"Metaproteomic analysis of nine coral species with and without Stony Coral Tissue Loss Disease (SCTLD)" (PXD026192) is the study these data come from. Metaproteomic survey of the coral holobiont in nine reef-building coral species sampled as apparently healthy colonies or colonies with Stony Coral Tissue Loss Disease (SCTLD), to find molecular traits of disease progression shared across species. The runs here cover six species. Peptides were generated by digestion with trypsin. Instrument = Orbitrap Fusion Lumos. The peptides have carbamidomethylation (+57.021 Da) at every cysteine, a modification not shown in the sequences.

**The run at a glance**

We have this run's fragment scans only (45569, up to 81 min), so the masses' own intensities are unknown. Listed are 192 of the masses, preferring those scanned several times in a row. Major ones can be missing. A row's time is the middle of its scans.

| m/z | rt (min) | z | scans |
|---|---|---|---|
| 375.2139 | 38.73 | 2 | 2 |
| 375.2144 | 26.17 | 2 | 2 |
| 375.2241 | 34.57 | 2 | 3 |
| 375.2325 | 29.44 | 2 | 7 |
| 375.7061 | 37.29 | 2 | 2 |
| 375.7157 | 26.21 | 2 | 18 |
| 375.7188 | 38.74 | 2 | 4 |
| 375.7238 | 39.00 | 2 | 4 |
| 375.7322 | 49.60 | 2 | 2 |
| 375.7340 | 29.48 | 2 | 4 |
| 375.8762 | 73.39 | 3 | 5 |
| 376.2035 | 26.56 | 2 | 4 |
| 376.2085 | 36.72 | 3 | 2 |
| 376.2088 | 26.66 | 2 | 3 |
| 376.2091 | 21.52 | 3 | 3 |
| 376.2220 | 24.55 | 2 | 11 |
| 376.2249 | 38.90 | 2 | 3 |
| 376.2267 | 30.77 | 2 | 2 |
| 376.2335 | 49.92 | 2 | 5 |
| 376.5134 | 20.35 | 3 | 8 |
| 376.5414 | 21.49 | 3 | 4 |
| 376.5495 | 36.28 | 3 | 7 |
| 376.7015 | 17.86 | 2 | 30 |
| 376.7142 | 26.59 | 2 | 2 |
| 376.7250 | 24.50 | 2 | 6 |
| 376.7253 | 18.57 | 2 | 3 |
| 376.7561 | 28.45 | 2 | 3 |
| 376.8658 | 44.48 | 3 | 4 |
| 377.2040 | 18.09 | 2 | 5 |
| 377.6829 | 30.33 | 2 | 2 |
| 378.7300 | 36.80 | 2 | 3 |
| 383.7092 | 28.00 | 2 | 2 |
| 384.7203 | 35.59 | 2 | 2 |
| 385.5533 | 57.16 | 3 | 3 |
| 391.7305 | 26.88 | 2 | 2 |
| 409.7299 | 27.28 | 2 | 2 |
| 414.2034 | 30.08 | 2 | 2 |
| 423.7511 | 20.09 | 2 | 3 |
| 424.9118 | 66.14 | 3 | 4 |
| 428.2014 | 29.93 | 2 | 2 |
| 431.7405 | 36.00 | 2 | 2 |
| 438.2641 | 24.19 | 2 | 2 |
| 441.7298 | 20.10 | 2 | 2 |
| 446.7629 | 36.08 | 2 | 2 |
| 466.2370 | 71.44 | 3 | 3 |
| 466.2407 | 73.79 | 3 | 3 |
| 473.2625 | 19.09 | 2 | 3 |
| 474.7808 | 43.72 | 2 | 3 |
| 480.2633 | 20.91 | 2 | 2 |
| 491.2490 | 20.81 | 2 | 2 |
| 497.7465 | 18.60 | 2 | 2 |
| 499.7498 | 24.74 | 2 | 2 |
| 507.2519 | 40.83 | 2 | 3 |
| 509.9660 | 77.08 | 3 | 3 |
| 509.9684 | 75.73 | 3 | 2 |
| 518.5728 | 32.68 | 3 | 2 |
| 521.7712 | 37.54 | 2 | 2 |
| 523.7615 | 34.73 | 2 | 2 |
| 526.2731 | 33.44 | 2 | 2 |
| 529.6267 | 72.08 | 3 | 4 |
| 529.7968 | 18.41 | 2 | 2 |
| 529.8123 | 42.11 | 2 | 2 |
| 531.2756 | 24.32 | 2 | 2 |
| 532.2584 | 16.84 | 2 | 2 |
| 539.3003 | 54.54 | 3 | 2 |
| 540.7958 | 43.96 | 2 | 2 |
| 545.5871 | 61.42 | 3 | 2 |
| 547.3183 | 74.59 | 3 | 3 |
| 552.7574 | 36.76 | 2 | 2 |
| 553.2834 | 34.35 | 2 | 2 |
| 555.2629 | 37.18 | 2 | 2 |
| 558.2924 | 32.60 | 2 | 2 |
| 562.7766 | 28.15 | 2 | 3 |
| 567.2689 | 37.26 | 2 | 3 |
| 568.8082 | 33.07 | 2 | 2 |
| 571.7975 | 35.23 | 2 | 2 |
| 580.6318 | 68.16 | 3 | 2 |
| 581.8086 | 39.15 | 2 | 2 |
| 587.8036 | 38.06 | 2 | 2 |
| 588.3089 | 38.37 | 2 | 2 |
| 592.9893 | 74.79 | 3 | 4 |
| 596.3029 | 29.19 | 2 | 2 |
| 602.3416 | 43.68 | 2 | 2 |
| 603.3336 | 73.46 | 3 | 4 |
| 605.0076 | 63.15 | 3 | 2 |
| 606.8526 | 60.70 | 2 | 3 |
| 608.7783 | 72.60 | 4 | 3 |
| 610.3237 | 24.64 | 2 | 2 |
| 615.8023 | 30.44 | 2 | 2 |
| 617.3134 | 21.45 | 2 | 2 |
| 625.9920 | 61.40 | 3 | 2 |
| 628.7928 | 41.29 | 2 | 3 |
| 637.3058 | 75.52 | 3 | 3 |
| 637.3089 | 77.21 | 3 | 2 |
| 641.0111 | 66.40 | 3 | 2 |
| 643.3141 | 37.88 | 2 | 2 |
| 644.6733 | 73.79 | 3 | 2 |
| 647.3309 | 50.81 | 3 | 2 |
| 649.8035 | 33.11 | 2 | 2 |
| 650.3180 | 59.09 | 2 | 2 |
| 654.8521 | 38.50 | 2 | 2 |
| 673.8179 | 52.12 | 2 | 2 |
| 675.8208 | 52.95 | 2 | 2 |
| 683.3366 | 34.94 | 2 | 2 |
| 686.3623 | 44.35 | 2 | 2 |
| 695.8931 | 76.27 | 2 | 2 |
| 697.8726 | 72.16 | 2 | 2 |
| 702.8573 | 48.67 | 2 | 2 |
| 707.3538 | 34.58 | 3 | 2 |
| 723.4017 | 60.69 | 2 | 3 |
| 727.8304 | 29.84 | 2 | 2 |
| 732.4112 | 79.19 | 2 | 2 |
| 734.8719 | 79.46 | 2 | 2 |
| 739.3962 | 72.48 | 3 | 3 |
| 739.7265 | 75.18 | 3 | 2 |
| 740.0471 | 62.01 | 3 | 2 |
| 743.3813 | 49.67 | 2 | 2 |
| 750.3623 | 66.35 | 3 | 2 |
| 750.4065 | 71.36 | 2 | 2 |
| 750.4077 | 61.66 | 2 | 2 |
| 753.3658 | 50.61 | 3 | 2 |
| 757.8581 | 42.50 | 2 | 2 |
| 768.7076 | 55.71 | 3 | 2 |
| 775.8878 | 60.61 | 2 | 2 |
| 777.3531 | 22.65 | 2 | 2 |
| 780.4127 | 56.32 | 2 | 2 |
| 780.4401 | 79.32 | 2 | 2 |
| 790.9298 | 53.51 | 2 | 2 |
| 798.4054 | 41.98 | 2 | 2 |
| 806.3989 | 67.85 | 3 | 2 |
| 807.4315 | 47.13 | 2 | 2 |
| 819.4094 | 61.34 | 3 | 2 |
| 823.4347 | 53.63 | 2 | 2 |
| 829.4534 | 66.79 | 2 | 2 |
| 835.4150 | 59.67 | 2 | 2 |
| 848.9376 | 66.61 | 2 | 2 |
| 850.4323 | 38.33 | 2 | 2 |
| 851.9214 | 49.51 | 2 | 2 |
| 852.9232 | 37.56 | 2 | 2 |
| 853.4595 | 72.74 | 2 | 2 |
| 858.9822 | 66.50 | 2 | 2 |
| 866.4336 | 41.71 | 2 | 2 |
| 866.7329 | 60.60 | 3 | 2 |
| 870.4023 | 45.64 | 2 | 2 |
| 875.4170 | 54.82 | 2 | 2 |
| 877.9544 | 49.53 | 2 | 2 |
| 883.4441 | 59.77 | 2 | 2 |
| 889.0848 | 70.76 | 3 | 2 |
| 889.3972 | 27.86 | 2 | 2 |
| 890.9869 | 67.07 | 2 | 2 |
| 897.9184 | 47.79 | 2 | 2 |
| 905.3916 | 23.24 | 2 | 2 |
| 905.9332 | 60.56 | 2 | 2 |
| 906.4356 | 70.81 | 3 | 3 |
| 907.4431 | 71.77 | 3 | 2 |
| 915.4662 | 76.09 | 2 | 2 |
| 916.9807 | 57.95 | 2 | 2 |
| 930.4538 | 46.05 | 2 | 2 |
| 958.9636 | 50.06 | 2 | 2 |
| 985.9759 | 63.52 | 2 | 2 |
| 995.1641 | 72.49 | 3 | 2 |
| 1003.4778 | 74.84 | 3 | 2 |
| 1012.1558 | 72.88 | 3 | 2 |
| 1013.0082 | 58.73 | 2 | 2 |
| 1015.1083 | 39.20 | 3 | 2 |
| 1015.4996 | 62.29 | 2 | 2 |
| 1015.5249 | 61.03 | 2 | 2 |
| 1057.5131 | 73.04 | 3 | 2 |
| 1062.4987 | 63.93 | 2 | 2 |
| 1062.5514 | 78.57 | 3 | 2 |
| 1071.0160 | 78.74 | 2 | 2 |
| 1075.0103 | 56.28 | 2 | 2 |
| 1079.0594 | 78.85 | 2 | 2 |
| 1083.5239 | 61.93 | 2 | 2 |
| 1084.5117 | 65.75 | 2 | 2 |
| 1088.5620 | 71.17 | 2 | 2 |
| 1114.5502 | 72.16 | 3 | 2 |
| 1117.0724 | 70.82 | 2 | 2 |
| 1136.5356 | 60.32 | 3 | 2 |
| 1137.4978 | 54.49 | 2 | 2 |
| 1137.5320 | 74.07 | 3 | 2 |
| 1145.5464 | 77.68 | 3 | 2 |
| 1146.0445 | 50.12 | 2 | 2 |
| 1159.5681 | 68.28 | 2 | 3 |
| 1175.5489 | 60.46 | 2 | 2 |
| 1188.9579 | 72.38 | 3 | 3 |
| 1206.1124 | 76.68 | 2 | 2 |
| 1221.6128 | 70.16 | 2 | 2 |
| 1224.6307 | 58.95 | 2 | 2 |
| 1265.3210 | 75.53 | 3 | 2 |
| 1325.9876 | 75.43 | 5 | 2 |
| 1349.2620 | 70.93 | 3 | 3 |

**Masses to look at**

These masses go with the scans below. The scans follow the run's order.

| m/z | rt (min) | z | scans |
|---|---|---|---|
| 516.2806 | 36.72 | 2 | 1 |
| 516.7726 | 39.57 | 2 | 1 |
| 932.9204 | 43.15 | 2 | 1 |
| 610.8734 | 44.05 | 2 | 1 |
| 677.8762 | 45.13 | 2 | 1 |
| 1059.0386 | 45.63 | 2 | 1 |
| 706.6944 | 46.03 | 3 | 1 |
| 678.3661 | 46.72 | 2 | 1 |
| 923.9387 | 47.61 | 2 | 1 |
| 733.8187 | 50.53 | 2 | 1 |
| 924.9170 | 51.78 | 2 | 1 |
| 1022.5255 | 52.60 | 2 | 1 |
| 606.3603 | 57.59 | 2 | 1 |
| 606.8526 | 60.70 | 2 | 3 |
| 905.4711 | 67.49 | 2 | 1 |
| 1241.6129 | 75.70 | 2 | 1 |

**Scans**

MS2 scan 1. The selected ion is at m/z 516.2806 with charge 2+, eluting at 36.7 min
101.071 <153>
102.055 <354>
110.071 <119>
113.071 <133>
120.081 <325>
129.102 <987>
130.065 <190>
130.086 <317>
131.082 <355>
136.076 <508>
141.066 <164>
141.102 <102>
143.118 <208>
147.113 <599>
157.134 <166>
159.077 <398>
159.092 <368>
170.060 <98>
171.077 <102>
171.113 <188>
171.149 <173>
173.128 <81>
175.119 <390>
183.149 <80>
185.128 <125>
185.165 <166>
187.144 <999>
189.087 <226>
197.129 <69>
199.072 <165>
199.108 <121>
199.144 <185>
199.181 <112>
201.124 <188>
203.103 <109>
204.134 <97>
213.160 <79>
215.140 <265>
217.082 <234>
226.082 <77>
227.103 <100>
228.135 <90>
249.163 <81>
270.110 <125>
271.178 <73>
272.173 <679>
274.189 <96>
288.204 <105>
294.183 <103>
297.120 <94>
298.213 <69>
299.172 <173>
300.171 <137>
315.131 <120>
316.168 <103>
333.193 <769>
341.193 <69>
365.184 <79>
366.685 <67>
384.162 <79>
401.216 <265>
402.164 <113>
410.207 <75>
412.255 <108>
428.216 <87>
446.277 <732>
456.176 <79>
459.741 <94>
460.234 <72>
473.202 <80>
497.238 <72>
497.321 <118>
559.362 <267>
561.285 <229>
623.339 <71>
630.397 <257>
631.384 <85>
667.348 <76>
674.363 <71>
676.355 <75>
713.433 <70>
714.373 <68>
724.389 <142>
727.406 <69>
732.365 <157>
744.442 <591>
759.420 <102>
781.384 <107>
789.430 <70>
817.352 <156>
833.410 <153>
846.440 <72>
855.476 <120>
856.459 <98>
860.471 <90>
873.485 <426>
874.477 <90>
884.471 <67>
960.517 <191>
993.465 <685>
Fragment matches: 147.113 (y(1) +K), 333.193 (y(2) +W), 446.277 (y(3) +L), 559.362 (y(4) +I), 630.397 (y(5) +A), 744.442 (y(6) +N), 873.485 (y(7) +E), 960.517 (y(8) +S), 159.077 (b(2) +AS), 402.164 (b(4) +EN), 473.202 (b(5) +A), 129.102 (y(1)-H2O), 130.086 (y(1)-NH3), 316.168 (y(2)-NH3), 855.476 (y(7)-H2O), 856.459 (y(7)-NH3), 141.066 (b(2)-H2O), 270.110 (b(3)-H2O), 456.176 (b(5)-NH3), 131.082 (a(2)), 297.120 (ENA-H2O internal), 298.213 (AIL internal), 299.172 (NAI internal), 315.131 (ENA internal), 412.255 (NAIL internal), 428.216 (ENAI internal), 102.055 (immonium E), 159.092 (immonium W)
Plausible peptides:
#1 ASENAILWK - 0.99

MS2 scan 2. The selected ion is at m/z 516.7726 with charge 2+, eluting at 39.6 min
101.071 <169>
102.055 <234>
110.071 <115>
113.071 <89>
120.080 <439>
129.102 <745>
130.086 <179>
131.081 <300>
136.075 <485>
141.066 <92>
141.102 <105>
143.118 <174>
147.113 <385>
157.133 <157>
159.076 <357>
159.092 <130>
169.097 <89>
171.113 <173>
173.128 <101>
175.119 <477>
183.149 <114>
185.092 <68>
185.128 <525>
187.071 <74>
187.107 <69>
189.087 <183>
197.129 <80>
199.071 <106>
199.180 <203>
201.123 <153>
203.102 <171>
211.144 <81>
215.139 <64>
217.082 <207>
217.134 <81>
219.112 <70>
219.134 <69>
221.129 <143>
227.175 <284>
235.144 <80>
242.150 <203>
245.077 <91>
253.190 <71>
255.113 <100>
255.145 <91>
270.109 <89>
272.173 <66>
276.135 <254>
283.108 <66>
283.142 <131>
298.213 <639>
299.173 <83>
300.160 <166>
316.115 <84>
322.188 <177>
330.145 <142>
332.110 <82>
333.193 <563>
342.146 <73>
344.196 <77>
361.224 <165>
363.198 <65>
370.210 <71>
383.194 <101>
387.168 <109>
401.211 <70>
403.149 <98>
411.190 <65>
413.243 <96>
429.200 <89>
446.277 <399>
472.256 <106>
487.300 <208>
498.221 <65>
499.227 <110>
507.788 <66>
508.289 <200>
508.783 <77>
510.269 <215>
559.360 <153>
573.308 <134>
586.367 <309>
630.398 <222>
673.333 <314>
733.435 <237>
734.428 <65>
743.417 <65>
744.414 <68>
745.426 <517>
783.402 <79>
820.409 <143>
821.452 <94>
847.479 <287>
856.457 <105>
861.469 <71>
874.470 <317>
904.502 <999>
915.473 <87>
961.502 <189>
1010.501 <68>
Compared with scan 1, this peptide measures about 0.98 Da heavier. Recurring here: scan 1's b(2), y(1), y(2), y(3), y(4) and y(5). Shifted by that mass: scan 1's b(4) to 403.149, y(6) to 745.426, y(7) to 874.470, y(8) to 961.502.
Fragment matches: 147.113 (y(1) +K), 333.193 (y(2) +W), 446.277 (y(3) +L), 559.360 (y(4) +I), 630.398 (y(5) +A), 745.426 (y(6) +N(deam)), 874.470 (y(7) +E), 961.502 (y(8) +S), 159.076 (b(2) +AS), 403.149 (b(4) +EN(deam)), 129.102 (y(1)-H2O), 130.086 (y(1)-NH3), 856.457 (y(7)-H2O), 141.066 (b(2)-H2O), 270.109 (b(3)-H2O), 131.081 (a(2)), 298.213 (AIL internal), 316.115 (EN(deam)A internal), 332.110 (SEN(deam) internal), 413.243 (N(deam)AIL internal), 429.200 (EN(deam)AI internal), 102.055 (immonium E), 159.092 (immonium W)
Plausible peptides:
#1 ASEN(deam)AILWK - 0.99

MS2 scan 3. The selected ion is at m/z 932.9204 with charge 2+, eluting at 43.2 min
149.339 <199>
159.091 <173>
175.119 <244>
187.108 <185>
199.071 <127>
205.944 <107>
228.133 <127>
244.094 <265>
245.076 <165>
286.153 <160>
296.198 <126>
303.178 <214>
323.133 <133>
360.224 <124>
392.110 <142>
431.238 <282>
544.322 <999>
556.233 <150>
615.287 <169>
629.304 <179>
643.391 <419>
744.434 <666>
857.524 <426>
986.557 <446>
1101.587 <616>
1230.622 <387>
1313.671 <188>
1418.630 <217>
Fragment matches: 175.119 (y(1) +R), 303.178 (y(2) +Q), 431.238 (y(3) +Q), 544.322 (y(4) +L), 643.391 (y(5) +V), 744.434 (y(6) +T), 857.524 (y(7) +L), 986.557 (y(8) +E), 1101.587 (y(9) +N(deam)), 1230.622 (y(10) +E), 244.094 (b(3) +GAN(deam)), 286.153 (y(2)-NH3), 1313.671 (y(11)-CH4SO), 245.076 (N(deam)E internal), 392.110 (EDM(ox) internal)
Plausible peptides:
#1 GAN(deam)EDM(ox)EN(deam)ELTVLQQR - 0.95

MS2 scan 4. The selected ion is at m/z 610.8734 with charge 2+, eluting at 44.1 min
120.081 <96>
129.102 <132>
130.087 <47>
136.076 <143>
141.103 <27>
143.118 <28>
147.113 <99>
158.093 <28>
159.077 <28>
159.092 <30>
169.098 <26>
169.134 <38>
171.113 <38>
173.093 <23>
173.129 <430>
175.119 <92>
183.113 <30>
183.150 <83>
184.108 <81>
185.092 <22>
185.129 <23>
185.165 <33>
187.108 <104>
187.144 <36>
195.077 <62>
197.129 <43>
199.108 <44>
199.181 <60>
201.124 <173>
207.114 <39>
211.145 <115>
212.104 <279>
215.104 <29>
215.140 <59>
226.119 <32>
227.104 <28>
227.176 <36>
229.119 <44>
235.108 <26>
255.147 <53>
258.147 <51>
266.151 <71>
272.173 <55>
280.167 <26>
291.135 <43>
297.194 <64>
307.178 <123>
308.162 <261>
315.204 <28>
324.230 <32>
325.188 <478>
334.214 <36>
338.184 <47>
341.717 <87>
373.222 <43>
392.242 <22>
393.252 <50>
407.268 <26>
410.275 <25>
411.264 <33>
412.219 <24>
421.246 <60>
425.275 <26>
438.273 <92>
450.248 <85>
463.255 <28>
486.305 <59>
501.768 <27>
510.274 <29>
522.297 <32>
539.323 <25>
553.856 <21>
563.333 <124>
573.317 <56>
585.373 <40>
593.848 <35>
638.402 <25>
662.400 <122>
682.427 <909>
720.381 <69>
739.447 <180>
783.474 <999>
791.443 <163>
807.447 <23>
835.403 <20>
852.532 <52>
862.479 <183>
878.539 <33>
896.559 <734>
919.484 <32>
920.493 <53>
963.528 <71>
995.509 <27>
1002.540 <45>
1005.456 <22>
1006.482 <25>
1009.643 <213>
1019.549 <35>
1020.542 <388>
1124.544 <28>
Fragment matches: 175.119 (y(1) +R), 272.173 (y(2) +P), 373.222 (y(3) +T), 486.305 (y(4) +I), 585.373 (y(5) +V), 682.427 (y(6) +P), 341.717 (y(6)^2), 783.474 (y(7) +T), 392.242 (y(7)^2), 896.559 (y(8) +I), 1009.643 (y(9) +L), 553.856 (y(10)^2 +P), 212.104 (b(2) +NP), 325.188 (b(3) +L), 438.273 (b(4) +I), 539.323 (b(5) +T), 158.093 (y(1)-NH3), 255.147 (y(2)-NH3), 195.077 (b(2)-NH3), 307.178 (b(3)-H2O), 308.162 (b(3)-NH3), 421.246 (b(4)-NH3), 522.297 (b(5)-NH3), 184.108 (a(2)), 297.194 (a(3)), 410.275 (a(4)), 169.134 (PV-CO internal), 171.113 (TP-CO internal), 183.150 (PL-CO internal), 187.144 (IT-CO internal), 197.129 (PV internal), 199.108 (TP internal), 199.181 (LI-CO internal), 211.145 (PL internal), 215.140 (IT internal), 227.176 (LI internal), 324.230 (PLI internal), 411.264 (ITPV internal), 425.275 (PLIT internal)
Plausible peptides:
#1 NPLITPVITPR - 0.98

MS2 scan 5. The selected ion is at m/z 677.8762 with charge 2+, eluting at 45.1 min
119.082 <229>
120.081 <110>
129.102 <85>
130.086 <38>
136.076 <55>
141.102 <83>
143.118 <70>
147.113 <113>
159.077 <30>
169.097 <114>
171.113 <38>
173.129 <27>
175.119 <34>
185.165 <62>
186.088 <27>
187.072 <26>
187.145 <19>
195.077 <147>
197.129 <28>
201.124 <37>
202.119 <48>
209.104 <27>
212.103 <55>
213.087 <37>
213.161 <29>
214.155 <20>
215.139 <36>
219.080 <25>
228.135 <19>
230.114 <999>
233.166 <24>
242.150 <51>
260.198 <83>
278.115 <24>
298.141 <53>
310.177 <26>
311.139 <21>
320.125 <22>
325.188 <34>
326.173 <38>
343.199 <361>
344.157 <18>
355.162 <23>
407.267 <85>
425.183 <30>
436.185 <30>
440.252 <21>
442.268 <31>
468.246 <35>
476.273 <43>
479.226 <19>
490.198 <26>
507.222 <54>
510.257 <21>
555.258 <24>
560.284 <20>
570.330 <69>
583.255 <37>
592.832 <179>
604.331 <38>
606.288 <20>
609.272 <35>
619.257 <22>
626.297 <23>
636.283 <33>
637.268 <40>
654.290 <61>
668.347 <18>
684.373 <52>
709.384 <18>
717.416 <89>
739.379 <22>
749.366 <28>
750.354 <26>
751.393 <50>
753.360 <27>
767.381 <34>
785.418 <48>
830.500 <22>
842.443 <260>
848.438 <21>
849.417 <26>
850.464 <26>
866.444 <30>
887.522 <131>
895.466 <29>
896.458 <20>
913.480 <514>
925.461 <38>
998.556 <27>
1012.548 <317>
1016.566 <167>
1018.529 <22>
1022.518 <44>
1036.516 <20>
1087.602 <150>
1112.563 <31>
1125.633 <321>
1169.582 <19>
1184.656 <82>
Fragment matches: 147.113 (y(1) +K), 260.198 (y(2) +L), 407.267 (y(3) +F), 913.480 (y(7)), 242.150 (b(2) +QL), 442.268 (b(4) +SL), 570.330 (b(5) +Q), 684.373 (b(6) +N), 785.418 (b(7) +T), 129.102 (y(1)-H2O), 130.086 (y(1)-NH3), 895.466 (y(7)-H2O), 896.458 (y(7)-NH3), 214.155 (a(2)), 120.081 (immonium F), 136.076 (immonium Y)
Plausible peptides:
#1 QLSLQNTYFLK - 0.99

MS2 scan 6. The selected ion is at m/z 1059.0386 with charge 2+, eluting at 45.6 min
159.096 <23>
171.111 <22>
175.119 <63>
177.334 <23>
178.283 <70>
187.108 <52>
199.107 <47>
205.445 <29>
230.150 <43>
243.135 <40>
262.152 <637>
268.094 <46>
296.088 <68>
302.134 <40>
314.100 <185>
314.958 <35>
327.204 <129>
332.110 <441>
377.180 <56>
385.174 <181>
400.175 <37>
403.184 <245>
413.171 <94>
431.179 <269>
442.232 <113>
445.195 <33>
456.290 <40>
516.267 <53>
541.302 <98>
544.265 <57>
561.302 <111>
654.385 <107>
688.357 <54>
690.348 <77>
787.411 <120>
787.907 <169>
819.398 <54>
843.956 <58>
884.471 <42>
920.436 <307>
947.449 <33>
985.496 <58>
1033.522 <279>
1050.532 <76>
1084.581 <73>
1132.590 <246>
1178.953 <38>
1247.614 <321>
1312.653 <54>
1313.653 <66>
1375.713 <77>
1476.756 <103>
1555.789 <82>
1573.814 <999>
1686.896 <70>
Fragment matches: 175.119 (y(1) +R), 262.152 (y(2) +S), 1247.614 (y(11)), 1375.713 (y(12) +K), 688.357 (y(12)^2), 1476.756 (y(13) +T), 1573.814 (y(14) +P), 787.411 (y(14)^2), 1686.896 (y(15) +L), 843.956 (y(15)^2), 332.110 (b(3) +ESN(deam)), 431.179 (b(4) +V), 544.265 (b(5) +L), 1555.789 (y(14)-H2O), 884.471 (y(16)-H2O^2), 314.100 (b(3)-H2O), 413.171 (b(4)-H2O), 403.184 (a(4)), 516.267 (a(5)), 1050.532 (precursor-NH3^2), 187.108 (SV internal), 199.107 (PT internal), 230.150 (TK internal), 302.134 (SN(deam)V internal), 327.204 (PTK internal), 445.195 (EESV internal), 787.907 (y(14)^2 M+1)
Plausible peptides:
#1 ESN(deam)VLPTKEVIAEESVESR - 0.90

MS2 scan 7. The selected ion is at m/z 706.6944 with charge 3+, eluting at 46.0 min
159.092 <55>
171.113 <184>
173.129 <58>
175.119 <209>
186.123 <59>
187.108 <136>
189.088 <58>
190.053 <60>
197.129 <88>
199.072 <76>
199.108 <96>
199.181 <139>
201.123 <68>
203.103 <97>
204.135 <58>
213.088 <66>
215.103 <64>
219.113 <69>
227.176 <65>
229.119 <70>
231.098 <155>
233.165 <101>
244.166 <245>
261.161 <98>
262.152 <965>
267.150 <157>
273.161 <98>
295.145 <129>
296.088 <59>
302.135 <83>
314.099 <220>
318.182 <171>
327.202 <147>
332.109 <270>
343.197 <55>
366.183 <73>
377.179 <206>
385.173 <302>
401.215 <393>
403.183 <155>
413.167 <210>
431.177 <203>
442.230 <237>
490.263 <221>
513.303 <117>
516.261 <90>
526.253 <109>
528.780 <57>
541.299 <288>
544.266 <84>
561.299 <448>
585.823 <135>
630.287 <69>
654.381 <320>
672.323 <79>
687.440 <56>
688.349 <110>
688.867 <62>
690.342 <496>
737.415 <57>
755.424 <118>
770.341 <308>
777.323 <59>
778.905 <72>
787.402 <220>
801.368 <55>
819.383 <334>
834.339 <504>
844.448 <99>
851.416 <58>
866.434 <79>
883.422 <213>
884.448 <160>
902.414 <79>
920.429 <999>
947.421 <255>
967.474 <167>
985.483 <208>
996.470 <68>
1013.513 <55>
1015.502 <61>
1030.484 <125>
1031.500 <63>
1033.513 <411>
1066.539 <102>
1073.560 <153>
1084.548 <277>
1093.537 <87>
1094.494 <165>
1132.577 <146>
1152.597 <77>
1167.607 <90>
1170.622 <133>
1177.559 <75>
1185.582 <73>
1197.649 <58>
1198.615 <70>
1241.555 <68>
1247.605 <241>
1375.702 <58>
Fragment matches: 175.119 (y(1) +R), 262.152 (y(2) +S), 490.263 (y(4) +VE), 1247.605 (y(11)), 1375.702 (y(12) +K), 688.349 (y(12)^2), 787.402 (y(14)^2 +PT), 332.109 (b(3) +ESN(deam)), 431.177 (b(4) +V), 544.266 (b(5) +L), 778.905 (y(14)-NH3^2), 199.072 (b(2)-H2O), 314.099 (b(3)-H2O), 413.167 (b(4)-H2O), 526.253 (b(5)-H2O), 189.088 (a(2)), 403.183 (a(4)), 302.135 (SN(deam)V internal), 327.202 (PTK internal)
Plausible peptides:
#1 ESN(deam)VLPTKEVIAEESVESR isolated at M+1 - 0.30
#2 anything else - 0.70

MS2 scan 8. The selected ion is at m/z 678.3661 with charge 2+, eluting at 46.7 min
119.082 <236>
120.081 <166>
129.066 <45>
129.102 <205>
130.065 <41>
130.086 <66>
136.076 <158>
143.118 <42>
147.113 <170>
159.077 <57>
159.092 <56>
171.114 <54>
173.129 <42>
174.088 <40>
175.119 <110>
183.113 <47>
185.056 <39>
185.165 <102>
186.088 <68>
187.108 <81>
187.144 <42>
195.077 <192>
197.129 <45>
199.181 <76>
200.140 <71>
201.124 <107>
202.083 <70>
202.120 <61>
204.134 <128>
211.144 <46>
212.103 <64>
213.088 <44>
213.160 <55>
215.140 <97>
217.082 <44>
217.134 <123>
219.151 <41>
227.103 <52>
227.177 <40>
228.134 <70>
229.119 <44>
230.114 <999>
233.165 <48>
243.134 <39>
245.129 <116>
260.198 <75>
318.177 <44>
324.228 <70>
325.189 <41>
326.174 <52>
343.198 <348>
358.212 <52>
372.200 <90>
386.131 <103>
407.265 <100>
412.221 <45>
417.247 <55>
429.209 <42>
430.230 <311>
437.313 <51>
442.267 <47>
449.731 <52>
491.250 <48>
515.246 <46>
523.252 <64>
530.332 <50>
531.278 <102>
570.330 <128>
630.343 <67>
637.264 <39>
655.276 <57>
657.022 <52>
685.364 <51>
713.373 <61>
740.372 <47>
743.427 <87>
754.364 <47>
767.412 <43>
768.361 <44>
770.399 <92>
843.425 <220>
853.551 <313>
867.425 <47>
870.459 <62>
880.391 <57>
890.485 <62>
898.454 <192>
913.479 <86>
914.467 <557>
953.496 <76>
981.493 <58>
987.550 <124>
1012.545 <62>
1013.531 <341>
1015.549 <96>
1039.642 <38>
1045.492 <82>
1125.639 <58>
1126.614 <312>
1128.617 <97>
Fragment matches: 147.113 (y(1) +K), 260.198 (y(2) +L), 407.265 (y(3) +F), 914.467 (y(7)), 442.267 (b(4)), 570.330 (b(5) +Q), 685.364 (b(6) +N(deam)), 129.102 (y(1)-H2O), 130.086 (y(1)-NH3), 120.081 (immonium F), 136.076 (immonium Y)
Plausible peptides:
#1 QLSLQN(deam)TYFLK - 0.35
#2 QLSLQ(deam)NTYFLK - 0.20
#3 Q(deam)LSLQNTYFLK - 0.10
#4 anything else - 0.35

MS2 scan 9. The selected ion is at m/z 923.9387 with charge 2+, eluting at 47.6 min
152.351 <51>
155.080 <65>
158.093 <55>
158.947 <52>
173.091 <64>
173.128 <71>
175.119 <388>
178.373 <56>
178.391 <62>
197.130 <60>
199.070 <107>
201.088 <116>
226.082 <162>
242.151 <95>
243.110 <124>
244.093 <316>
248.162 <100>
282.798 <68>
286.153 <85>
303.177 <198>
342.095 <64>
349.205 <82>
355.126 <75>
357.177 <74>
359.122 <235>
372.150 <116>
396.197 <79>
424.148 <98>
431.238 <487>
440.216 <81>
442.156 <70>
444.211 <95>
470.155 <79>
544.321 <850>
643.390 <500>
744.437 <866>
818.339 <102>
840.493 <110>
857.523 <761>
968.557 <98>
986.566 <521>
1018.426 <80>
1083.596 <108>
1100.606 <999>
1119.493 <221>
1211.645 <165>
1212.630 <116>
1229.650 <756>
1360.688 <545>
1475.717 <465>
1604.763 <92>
Against scan 3, the neutral mass is about 17.96 Da lighter. Shared peaks include scan 3's y(1), y(2), y(3), y(4), y(5), y(6), y(7) and y(8).
Fragment matches: 175.119 (y(1) +R), 303.177 (y(2) +Q), 431.238 (y(3) +Q), 544.321 (y(4) +L), 643.390 (y(5) +V), 744.437 (y(6) +T), 857.523 (y(7) +L), 986.566 (y(8) +E), 1100.606 (y(9) +N), 1229.650 (y(10) +E), 1360.688 (y(11) +M), 1475.717 (y(12) +D), 1604.763 (y(13) +E), 243.110 (b(3) +GAN), 372.150 (b(4) +E), 158.093 (y(1)-NH3), 286.153 (y(2)-NH3), 840.493 (y(7)-NH3), 968.557 (y(8)-H2O), 1211.645 (y(10)-H2O), 1212.630 (y(10)-NH3), 226.082 (b(3)-NH3), 355.126 (b(4)-NH3), 470.155 (b(5)-NH3), 242.151 (LQ internal), 244.093 (NE internal), 357.177 (NEL internal), 359.122 (NED internal)
Plausible peptides:
#1 GANEDMENELTVLQQR - 0.99

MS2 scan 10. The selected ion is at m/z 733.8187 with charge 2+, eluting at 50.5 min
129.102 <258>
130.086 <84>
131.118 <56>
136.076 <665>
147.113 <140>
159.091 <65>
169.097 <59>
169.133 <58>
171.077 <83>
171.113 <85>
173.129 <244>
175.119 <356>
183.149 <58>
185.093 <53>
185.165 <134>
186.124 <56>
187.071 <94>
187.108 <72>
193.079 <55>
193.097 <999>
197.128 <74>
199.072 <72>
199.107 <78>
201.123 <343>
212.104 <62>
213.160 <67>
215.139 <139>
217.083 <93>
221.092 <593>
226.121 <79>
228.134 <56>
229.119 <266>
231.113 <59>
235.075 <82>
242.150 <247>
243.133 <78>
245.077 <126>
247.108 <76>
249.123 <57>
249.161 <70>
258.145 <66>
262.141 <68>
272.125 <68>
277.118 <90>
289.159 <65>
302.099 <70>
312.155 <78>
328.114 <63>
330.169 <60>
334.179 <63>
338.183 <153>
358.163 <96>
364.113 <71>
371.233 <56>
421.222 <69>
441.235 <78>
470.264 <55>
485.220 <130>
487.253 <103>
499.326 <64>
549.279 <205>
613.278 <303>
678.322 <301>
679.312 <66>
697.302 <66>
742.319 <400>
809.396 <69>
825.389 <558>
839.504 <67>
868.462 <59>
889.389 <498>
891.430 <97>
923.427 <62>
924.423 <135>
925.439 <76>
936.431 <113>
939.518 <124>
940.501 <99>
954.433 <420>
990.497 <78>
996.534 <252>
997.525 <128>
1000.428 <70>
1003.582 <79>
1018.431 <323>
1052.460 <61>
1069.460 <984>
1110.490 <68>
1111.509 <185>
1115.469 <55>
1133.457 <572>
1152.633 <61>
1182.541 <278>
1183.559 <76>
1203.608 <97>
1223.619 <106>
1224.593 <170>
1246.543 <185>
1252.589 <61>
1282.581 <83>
Fragment matches: 175.119 (y(1) +R), 338.183 (y(2) +Y), 485.220 (y(3) +M(ox)), 613.278 (y(4) +Q), 742.319 (y(5) +E), 889.389 (y(6) +F), 1018.431 (y(7) +E), 1133.457 (y(8) +N(deam)), 1246.543 (y(9) +L), 221.092 (b(2) +GY), 334.179 (b(3) +L), 421.222 (y(3)-CH4SO), 549.279 (y(4)-CH4SO), 678.322 (y(5)-CH4SO), 825.389 (y(6)-CH4SO), 954.433 (y(7)-CH4SO), 1000.428 (y(7)-H2O), 1069.460 (y(8)-CH4SO), 1182.541 (y(9)-CH4SO), 193.097 (a(2)), 358.163 (LN(deam)E internal), 136.076 (immonium Y)
Plausible peptides:
#1 GYLN(deam)EFEQM(ox)YR - 0.99

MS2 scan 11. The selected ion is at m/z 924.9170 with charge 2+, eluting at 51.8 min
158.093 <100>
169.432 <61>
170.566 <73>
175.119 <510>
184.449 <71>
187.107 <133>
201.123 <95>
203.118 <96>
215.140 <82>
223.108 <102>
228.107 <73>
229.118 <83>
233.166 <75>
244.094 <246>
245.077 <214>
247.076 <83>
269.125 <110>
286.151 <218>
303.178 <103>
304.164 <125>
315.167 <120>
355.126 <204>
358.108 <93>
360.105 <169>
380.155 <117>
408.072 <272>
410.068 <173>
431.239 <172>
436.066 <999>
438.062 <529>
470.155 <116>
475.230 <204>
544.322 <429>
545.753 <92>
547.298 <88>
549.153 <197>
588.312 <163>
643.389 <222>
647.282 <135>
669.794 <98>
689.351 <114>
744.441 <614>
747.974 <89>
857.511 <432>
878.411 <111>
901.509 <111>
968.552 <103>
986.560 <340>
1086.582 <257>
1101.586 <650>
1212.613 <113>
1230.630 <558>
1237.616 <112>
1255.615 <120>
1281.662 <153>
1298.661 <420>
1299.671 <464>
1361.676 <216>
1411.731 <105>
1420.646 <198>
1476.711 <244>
Relative to scan 9, the neutral mass is about 1.96 Da heavier. Shared peaks include scan 9's y(1), y(2), y(3), y(4), y(5), y(6), y(7) and y(8).
Fragment matches: 175.119 (y(1) +R), 303.178 (y(2) +Q), 431.239 (y(3) +Q), 544.322 (y(4) +L), 643.389 (y(5) +V), 744.441 (y(6) +T), 857.511 (y(7) +L), 986.560 (y(8) +E), 1101.586 (y(9) +N(deam)), 1230.630 (y(10) +E), 1361.676 (y(11) +M), 1476.711 (y(12) +D), 244.094 (b(3) +GAN(deam)), 158.093 (y(1)-NH3), 286.151 (y(2)-NH3), 968.552 (y(8)-H2O), 1212.613 (y(10)-H2O), 355.126 (b(4)-H2O), 470.155 (b(5)-H2O), 201.123 (TV internal), 215.140 (LT internal), 245.077 (N(deam)E internal), 247.076 (DM internal), 360.105 (N(deam)ED internal)
Plausible peptides:
#1 GAN(deam)EDMEN(deam)ELTVLQQR - 0.98

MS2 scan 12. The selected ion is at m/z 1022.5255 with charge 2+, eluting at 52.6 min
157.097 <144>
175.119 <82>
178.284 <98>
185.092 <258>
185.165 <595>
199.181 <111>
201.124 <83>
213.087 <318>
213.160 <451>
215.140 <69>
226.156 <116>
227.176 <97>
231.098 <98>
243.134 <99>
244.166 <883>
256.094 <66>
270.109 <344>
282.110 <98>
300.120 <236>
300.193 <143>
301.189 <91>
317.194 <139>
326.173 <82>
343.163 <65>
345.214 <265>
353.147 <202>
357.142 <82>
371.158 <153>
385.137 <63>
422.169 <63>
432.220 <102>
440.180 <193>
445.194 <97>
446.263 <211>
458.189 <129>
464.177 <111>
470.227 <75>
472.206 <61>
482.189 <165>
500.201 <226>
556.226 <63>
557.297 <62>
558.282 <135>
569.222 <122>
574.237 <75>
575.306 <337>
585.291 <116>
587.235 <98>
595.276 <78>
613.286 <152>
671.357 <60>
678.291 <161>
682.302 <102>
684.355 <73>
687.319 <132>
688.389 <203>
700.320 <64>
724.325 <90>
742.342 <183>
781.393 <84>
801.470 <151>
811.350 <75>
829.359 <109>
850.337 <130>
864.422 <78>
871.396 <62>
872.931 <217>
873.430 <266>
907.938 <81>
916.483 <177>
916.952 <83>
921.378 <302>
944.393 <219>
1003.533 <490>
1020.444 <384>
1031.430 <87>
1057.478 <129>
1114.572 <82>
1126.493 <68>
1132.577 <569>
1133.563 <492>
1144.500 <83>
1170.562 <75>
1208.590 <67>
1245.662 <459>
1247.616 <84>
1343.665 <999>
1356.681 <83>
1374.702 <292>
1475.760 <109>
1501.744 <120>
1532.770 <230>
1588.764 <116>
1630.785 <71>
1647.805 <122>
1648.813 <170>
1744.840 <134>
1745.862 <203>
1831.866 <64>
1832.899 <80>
Fragment matches: 244.166 (y(2) +PK), 1003.533 (y(9)), 1132.577 (y(10) +E), 1245.662 (y(11) +L), 1374.702 (y(12) +E), 1475.760 (y(13) +T), 1532.770 (y(14) +G), 1647.805 (y(15) +D), 1744.840 (y(16) +P), 872.931 (y(16)^2), 213.160 (b(2) +VI), 300.193 (b(3) +S), 226.156 (y(2)-H2O), 1114.572 (y(10)-H2O), 558.282 (y(10)-NH3^2), 1356.681 (y(12)-H2O), 1630.785 (y(15)-NH3), 864.422 (y(16)-NH3^2), 907.938 (y(17)-NH3^2), 185.165 (a(2)), 270.109 (PDG internal), 282.110 (SPD-H2O internal), 300.120 (SPD internal), 357.142 (SPDG internal), 371.158 (PDGT internal), 500.201 (PDGTE internal), 613.286 (PDGTEL internal), 873.430 (y(16)^2 M+1), 1648.813 (y(15) M+1)
Plausible peptides:
#1 VISPDGTELESEIIETSPK - 0.98

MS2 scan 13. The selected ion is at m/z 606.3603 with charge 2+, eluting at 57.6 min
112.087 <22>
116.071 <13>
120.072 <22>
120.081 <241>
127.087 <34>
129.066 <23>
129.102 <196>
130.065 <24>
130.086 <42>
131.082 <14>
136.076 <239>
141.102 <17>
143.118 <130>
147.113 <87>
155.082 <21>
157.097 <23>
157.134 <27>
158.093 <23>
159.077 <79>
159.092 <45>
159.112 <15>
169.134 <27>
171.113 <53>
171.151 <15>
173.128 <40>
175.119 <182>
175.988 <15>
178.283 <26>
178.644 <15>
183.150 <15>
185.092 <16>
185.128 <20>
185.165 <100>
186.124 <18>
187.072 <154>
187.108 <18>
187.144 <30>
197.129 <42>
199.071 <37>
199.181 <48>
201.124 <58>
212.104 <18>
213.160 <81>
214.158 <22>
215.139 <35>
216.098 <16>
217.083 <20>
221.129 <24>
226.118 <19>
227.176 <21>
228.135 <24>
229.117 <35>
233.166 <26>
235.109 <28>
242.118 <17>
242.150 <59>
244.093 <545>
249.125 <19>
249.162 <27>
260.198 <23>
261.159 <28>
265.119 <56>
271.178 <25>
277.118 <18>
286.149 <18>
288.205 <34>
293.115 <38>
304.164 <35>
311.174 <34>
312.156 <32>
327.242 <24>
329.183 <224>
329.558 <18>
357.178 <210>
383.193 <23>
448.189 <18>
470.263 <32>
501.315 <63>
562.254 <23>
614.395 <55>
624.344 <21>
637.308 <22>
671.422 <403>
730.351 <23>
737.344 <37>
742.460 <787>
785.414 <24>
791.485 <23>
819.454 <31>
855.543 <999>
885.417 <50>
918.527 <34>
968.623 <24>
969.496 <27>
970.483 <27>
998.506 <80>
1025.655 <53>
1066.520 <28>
Fragment matches: 175.119 (y(1) +R), 288.205 (y(2) +L), 501.315 (y(4) +NV), 614.395 (y(5) +L), 671.422 (y(6) +G), 742.460 (y(7) +A), 855.543 (y(8) +I), 968.623 (y(9) +I), 1025.655 (y(10) +G), 187.072 (b(2) +DA), 244.093 (b(3) +G), 357.178 (b(4) +I), 470.263 (b(5) +I), 158.093 (y(1)-NH3), 271.178 (y(2)-NH3), 159.077 (a(2)), 216.098 (a(3)), 329.183 (a(4)), 129.066 (AG internal), 143.118 (GI-CO internal), 157.134 (IA-CO internal), 171.113 (GI internal), 185.128 (IA internal), 185.165 (VL-CO internal), 199.181 (II-CO internal), 213.160 (VL internal), 227.176 (II internal), 228.135 (LN internal), 242.150 (AGI internal), 112.087 (immonium R-NH3)
Plausible peptides:
#1 DAGIIAGLNVLR - 0.99

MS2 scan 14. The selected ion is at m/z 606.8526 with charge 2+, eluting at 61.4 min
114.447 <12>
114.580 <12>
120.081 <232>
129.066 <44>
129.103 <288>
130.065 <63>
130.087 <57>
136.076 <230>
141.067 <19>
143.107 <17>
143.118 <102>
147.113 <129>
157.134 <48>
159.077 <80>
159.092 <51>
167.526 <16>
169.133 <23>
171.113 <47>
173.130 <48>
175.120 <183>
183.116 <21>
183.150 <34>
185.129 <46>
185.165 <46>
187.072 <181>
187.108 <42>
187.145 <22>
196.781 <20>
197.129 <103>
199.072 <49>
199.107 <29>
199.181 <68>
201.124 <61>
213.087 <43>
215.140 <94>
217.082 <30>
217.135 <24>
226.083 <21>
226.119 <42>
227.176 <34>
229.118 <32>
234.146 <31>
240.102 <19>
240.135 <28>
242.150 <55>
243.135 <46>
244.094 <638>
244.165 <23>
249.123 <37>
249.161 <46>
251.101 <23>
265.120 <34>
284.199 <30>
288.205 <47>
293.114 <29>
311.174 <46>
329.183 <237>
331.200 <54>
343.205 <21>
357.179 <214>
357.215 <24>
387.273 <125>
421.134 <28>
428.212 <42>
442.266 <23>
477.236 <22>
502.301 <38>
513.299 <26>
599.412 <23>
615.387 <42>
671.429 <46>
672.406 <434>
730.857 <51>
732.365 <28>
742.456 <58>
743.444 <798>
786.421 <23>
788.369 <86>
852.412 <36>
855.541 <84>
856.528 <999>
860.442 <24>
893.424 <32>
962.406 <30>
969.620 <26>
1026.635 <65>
Against scan 13, this peptide measures about 0.98 Da heavier. The peaks in common include that scan's b(2), b(3), b(4), y(1) and y(2). Shifted by that mass: scan 13's y(4) to 502.301, y(5) to 615.387, y(6) to 672.406, y(7) to 743.444, y(8) to 856.528.
Fragment matches: 175.120 (y(1) +R), 288.205 (y(2) +L), 387.273 (y(3) +V), 502.301 (y(4) +N(deam)), 615.387 (y(5) +L), 672.406 (y(6) +G), 743.444 (y(7) +A), 856.528 (y(8) +I), 969.620 (y(9) +I), 1026.635 (y(10) +G), 187.072 (b(2) +DA), 244.094 (b(3) +G), 357.179 (b(4) +I), 226.083 (b(3)-H2O), 159.077 (a(2)), 329.183 (a(4)), 129.066 (AG internal), 143.118 (GI-CO internal), 157.134 (IA-CO internal), 171.113 (GI internal), 185.129 (IA internal), 199.181 (II-CO internal), 201.124 (LN(deam)-CO internal), 227.176 (II internal), 229.118 (LN(deam) internal), 242.150 (AGI internal), 284.199 (GII internal)
Plausible peptides:
#1 DAGIIAGLN(deam)VLR - 0.99

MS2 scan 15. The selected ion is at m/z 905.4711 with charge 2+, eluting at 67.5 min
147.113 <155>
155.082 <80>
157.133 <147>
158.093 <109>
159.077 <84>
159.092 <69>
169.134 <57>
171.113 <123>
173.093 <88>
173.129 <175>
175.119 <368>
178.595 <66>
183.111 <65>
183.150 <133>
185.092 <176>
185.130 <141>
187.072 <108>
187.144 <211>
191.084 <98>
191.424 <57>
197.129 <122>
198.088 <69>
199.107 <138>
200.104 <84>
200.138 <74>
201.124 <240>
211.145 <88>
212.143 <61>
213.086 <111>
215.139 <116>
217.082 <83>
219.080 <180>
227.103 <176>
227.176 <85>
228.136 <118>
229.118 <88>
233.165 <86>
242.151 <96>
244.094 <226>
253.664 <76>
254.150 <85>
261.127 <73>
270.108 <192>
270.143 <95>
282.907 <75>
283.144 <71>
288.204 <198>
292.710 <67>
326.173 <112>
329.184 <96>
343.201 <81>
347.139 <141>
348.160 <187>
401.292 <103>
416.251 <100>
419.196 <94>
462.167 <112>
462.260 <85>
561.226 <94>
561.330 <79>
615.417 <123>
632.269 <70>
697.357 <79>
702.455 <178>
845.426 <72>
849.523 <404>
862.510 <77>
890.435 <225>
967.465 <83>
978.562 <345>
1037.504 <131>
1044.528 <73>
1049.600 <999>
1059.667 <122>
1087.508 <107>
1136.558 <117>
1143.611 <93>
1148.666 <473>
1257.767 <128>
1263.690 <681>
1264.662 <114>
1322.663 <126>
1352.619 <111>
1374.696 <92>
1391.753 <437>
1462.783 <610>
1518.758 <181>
Fragment matches: 175.119 (y(1) +R), 288.204 (y(2) +L), 401.292 (y(3) +L), 615.417 (y(5) +TL), 702.455 (y(6) +S), 849.523 (y(7) +F), 978.562 (y(8) +E), 1049.600 (y(9) +A), 1148.666 (y(10) +V), 1263.690 (y(11) +D), 1391.753 (y(12) +Q), 1462.783 (y(13) +A), 201.124 (b(2) +SL), 348.160 (b(3) +M(ox)), 419.196 (b(4) +A), 158.093 (y(1)-NH3), 183.111 (b(2)-H2O), 697.357 (b(7)-CH4SO), 173.129 (a(2)), 171.113 (VA internal), 187.144 (TL-CO internal), 191.084 (M(ox)A-CO internal), 197.129 (TL-H2O internal), 200.104 (AQ internal), 215.139 (TL internal), 219.080 (M(ox)A internal), 227.176 (LL internal), 244.094 (QD internal), 261.127 (LM(ox) internal), 347.139 (M(ox)AQ internal), 462.167 (M(ox)AQD internal)
Plausible peptides:
#1 SLM(ox)AQDVAEFSTLLLR - 0.90

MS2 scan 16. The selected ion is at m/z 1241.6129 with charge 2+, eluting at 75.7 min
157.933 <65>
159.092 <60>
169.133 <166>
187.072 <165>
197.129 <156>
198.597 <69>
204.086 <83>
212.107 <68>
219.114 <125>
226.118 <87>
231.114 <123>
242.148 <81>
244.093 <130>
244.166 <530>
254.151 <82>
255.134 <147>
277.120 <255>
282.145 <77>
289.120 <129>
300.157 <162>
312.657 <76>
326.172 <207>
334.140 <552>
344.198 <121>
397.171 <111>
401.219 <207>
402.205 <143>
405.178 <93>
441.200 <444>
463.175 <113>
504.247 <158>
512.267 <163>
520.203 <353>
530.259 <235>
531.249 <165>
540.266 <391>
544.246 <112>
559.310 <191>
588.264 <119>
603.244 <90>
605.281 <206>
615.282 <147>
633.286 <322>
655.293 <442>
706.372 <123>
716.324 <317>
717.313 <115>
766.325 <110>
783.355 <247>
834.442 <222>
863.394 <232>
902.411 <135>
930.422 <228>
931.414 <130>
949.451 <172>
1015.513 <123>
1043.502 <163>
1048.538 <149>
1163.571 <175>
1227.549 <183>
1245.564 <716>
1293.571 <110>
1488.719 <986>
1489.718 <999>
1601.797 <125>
Fragment matches: 244.166 (y(2) +PK), 559.310 (y(5) +LSD), 706.372 (y(6) +F), 834.442 (y(7) +Q), 949.451 (y(8) +N(deam)), 1048.538 (y(9) +V), 1163.571 (y(10) +N(deam)), 1488.719 (y(13) +PVE), 1601.797 (y(14) +I), 187.072 (b(2) +DA), 334.140 (b(3) +F), 463.175 (b(4) +E), 520.203 (b(5) +G), 633.286 (b(6) +L), 615.282 (b(6)-H2O), 863.394 (b(8)-H2O), 282.145 (EGL-H2O internal), 300.157 (EGL internal), 326.172 (PVE internal), 405.178 (AFEG internal), 441.200 (PVEN(deam) internal), 504.247 (N(deam)QFL internal), 540.266 (PVEN(deam)V internal), 655.293 (PVEN(deam)VN(deam) internal), 1489.718 (y(13) M+1)
Plausible peptides:
#1 DAFEGLFTIPVEN(deam)VN(deam)QFLSDPK - 0.95

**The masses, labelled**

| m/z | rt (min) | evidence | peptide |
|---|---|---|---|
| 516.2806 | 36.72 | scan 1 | ASENAILWK |
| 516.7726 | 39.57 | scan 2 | ASEN(deam)AILWK |
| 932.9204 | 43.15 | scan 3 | GAN(deam)EDM(ox)EN(deam)ELTVLQQR |
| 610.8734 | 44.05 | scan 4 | NPLITPVITPR |
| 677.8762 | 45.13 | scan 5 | QLSLQNTYFLK |
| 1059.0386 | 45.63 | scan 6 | ESN(deam)VLPTKEVIAEESVESR |
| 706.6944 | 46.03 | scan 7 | ESN(deam)VLPTKEVIAEESVESR isolated at M+1 (only a guess) |
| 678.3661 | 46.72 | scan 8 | QLSLQN(deam)TYFLK (only a guess) |
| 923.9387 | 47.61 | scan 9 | GANEDMENELTVLQQR |
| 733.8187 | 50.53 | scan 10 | GYLN(deam)EFEQM(ox)YR |
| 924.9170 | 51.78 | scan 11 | GAN(deam)EDMEN(deam)ELTVLQQR |
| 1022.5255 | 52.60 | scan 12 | VISPDGTELESEIIETSPK |
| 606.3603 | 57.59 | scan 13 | DAGIIAGLNVLR |
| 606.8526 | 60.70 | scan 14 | DAGIIAGLN(deam)VLR |
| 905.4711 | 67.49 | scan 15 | SLM(ox)AQDVAEFSTLLLR |
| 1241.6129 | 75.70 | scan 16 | DAFEGLFTIPVEN(deam)VN(deam)QFLSDPK |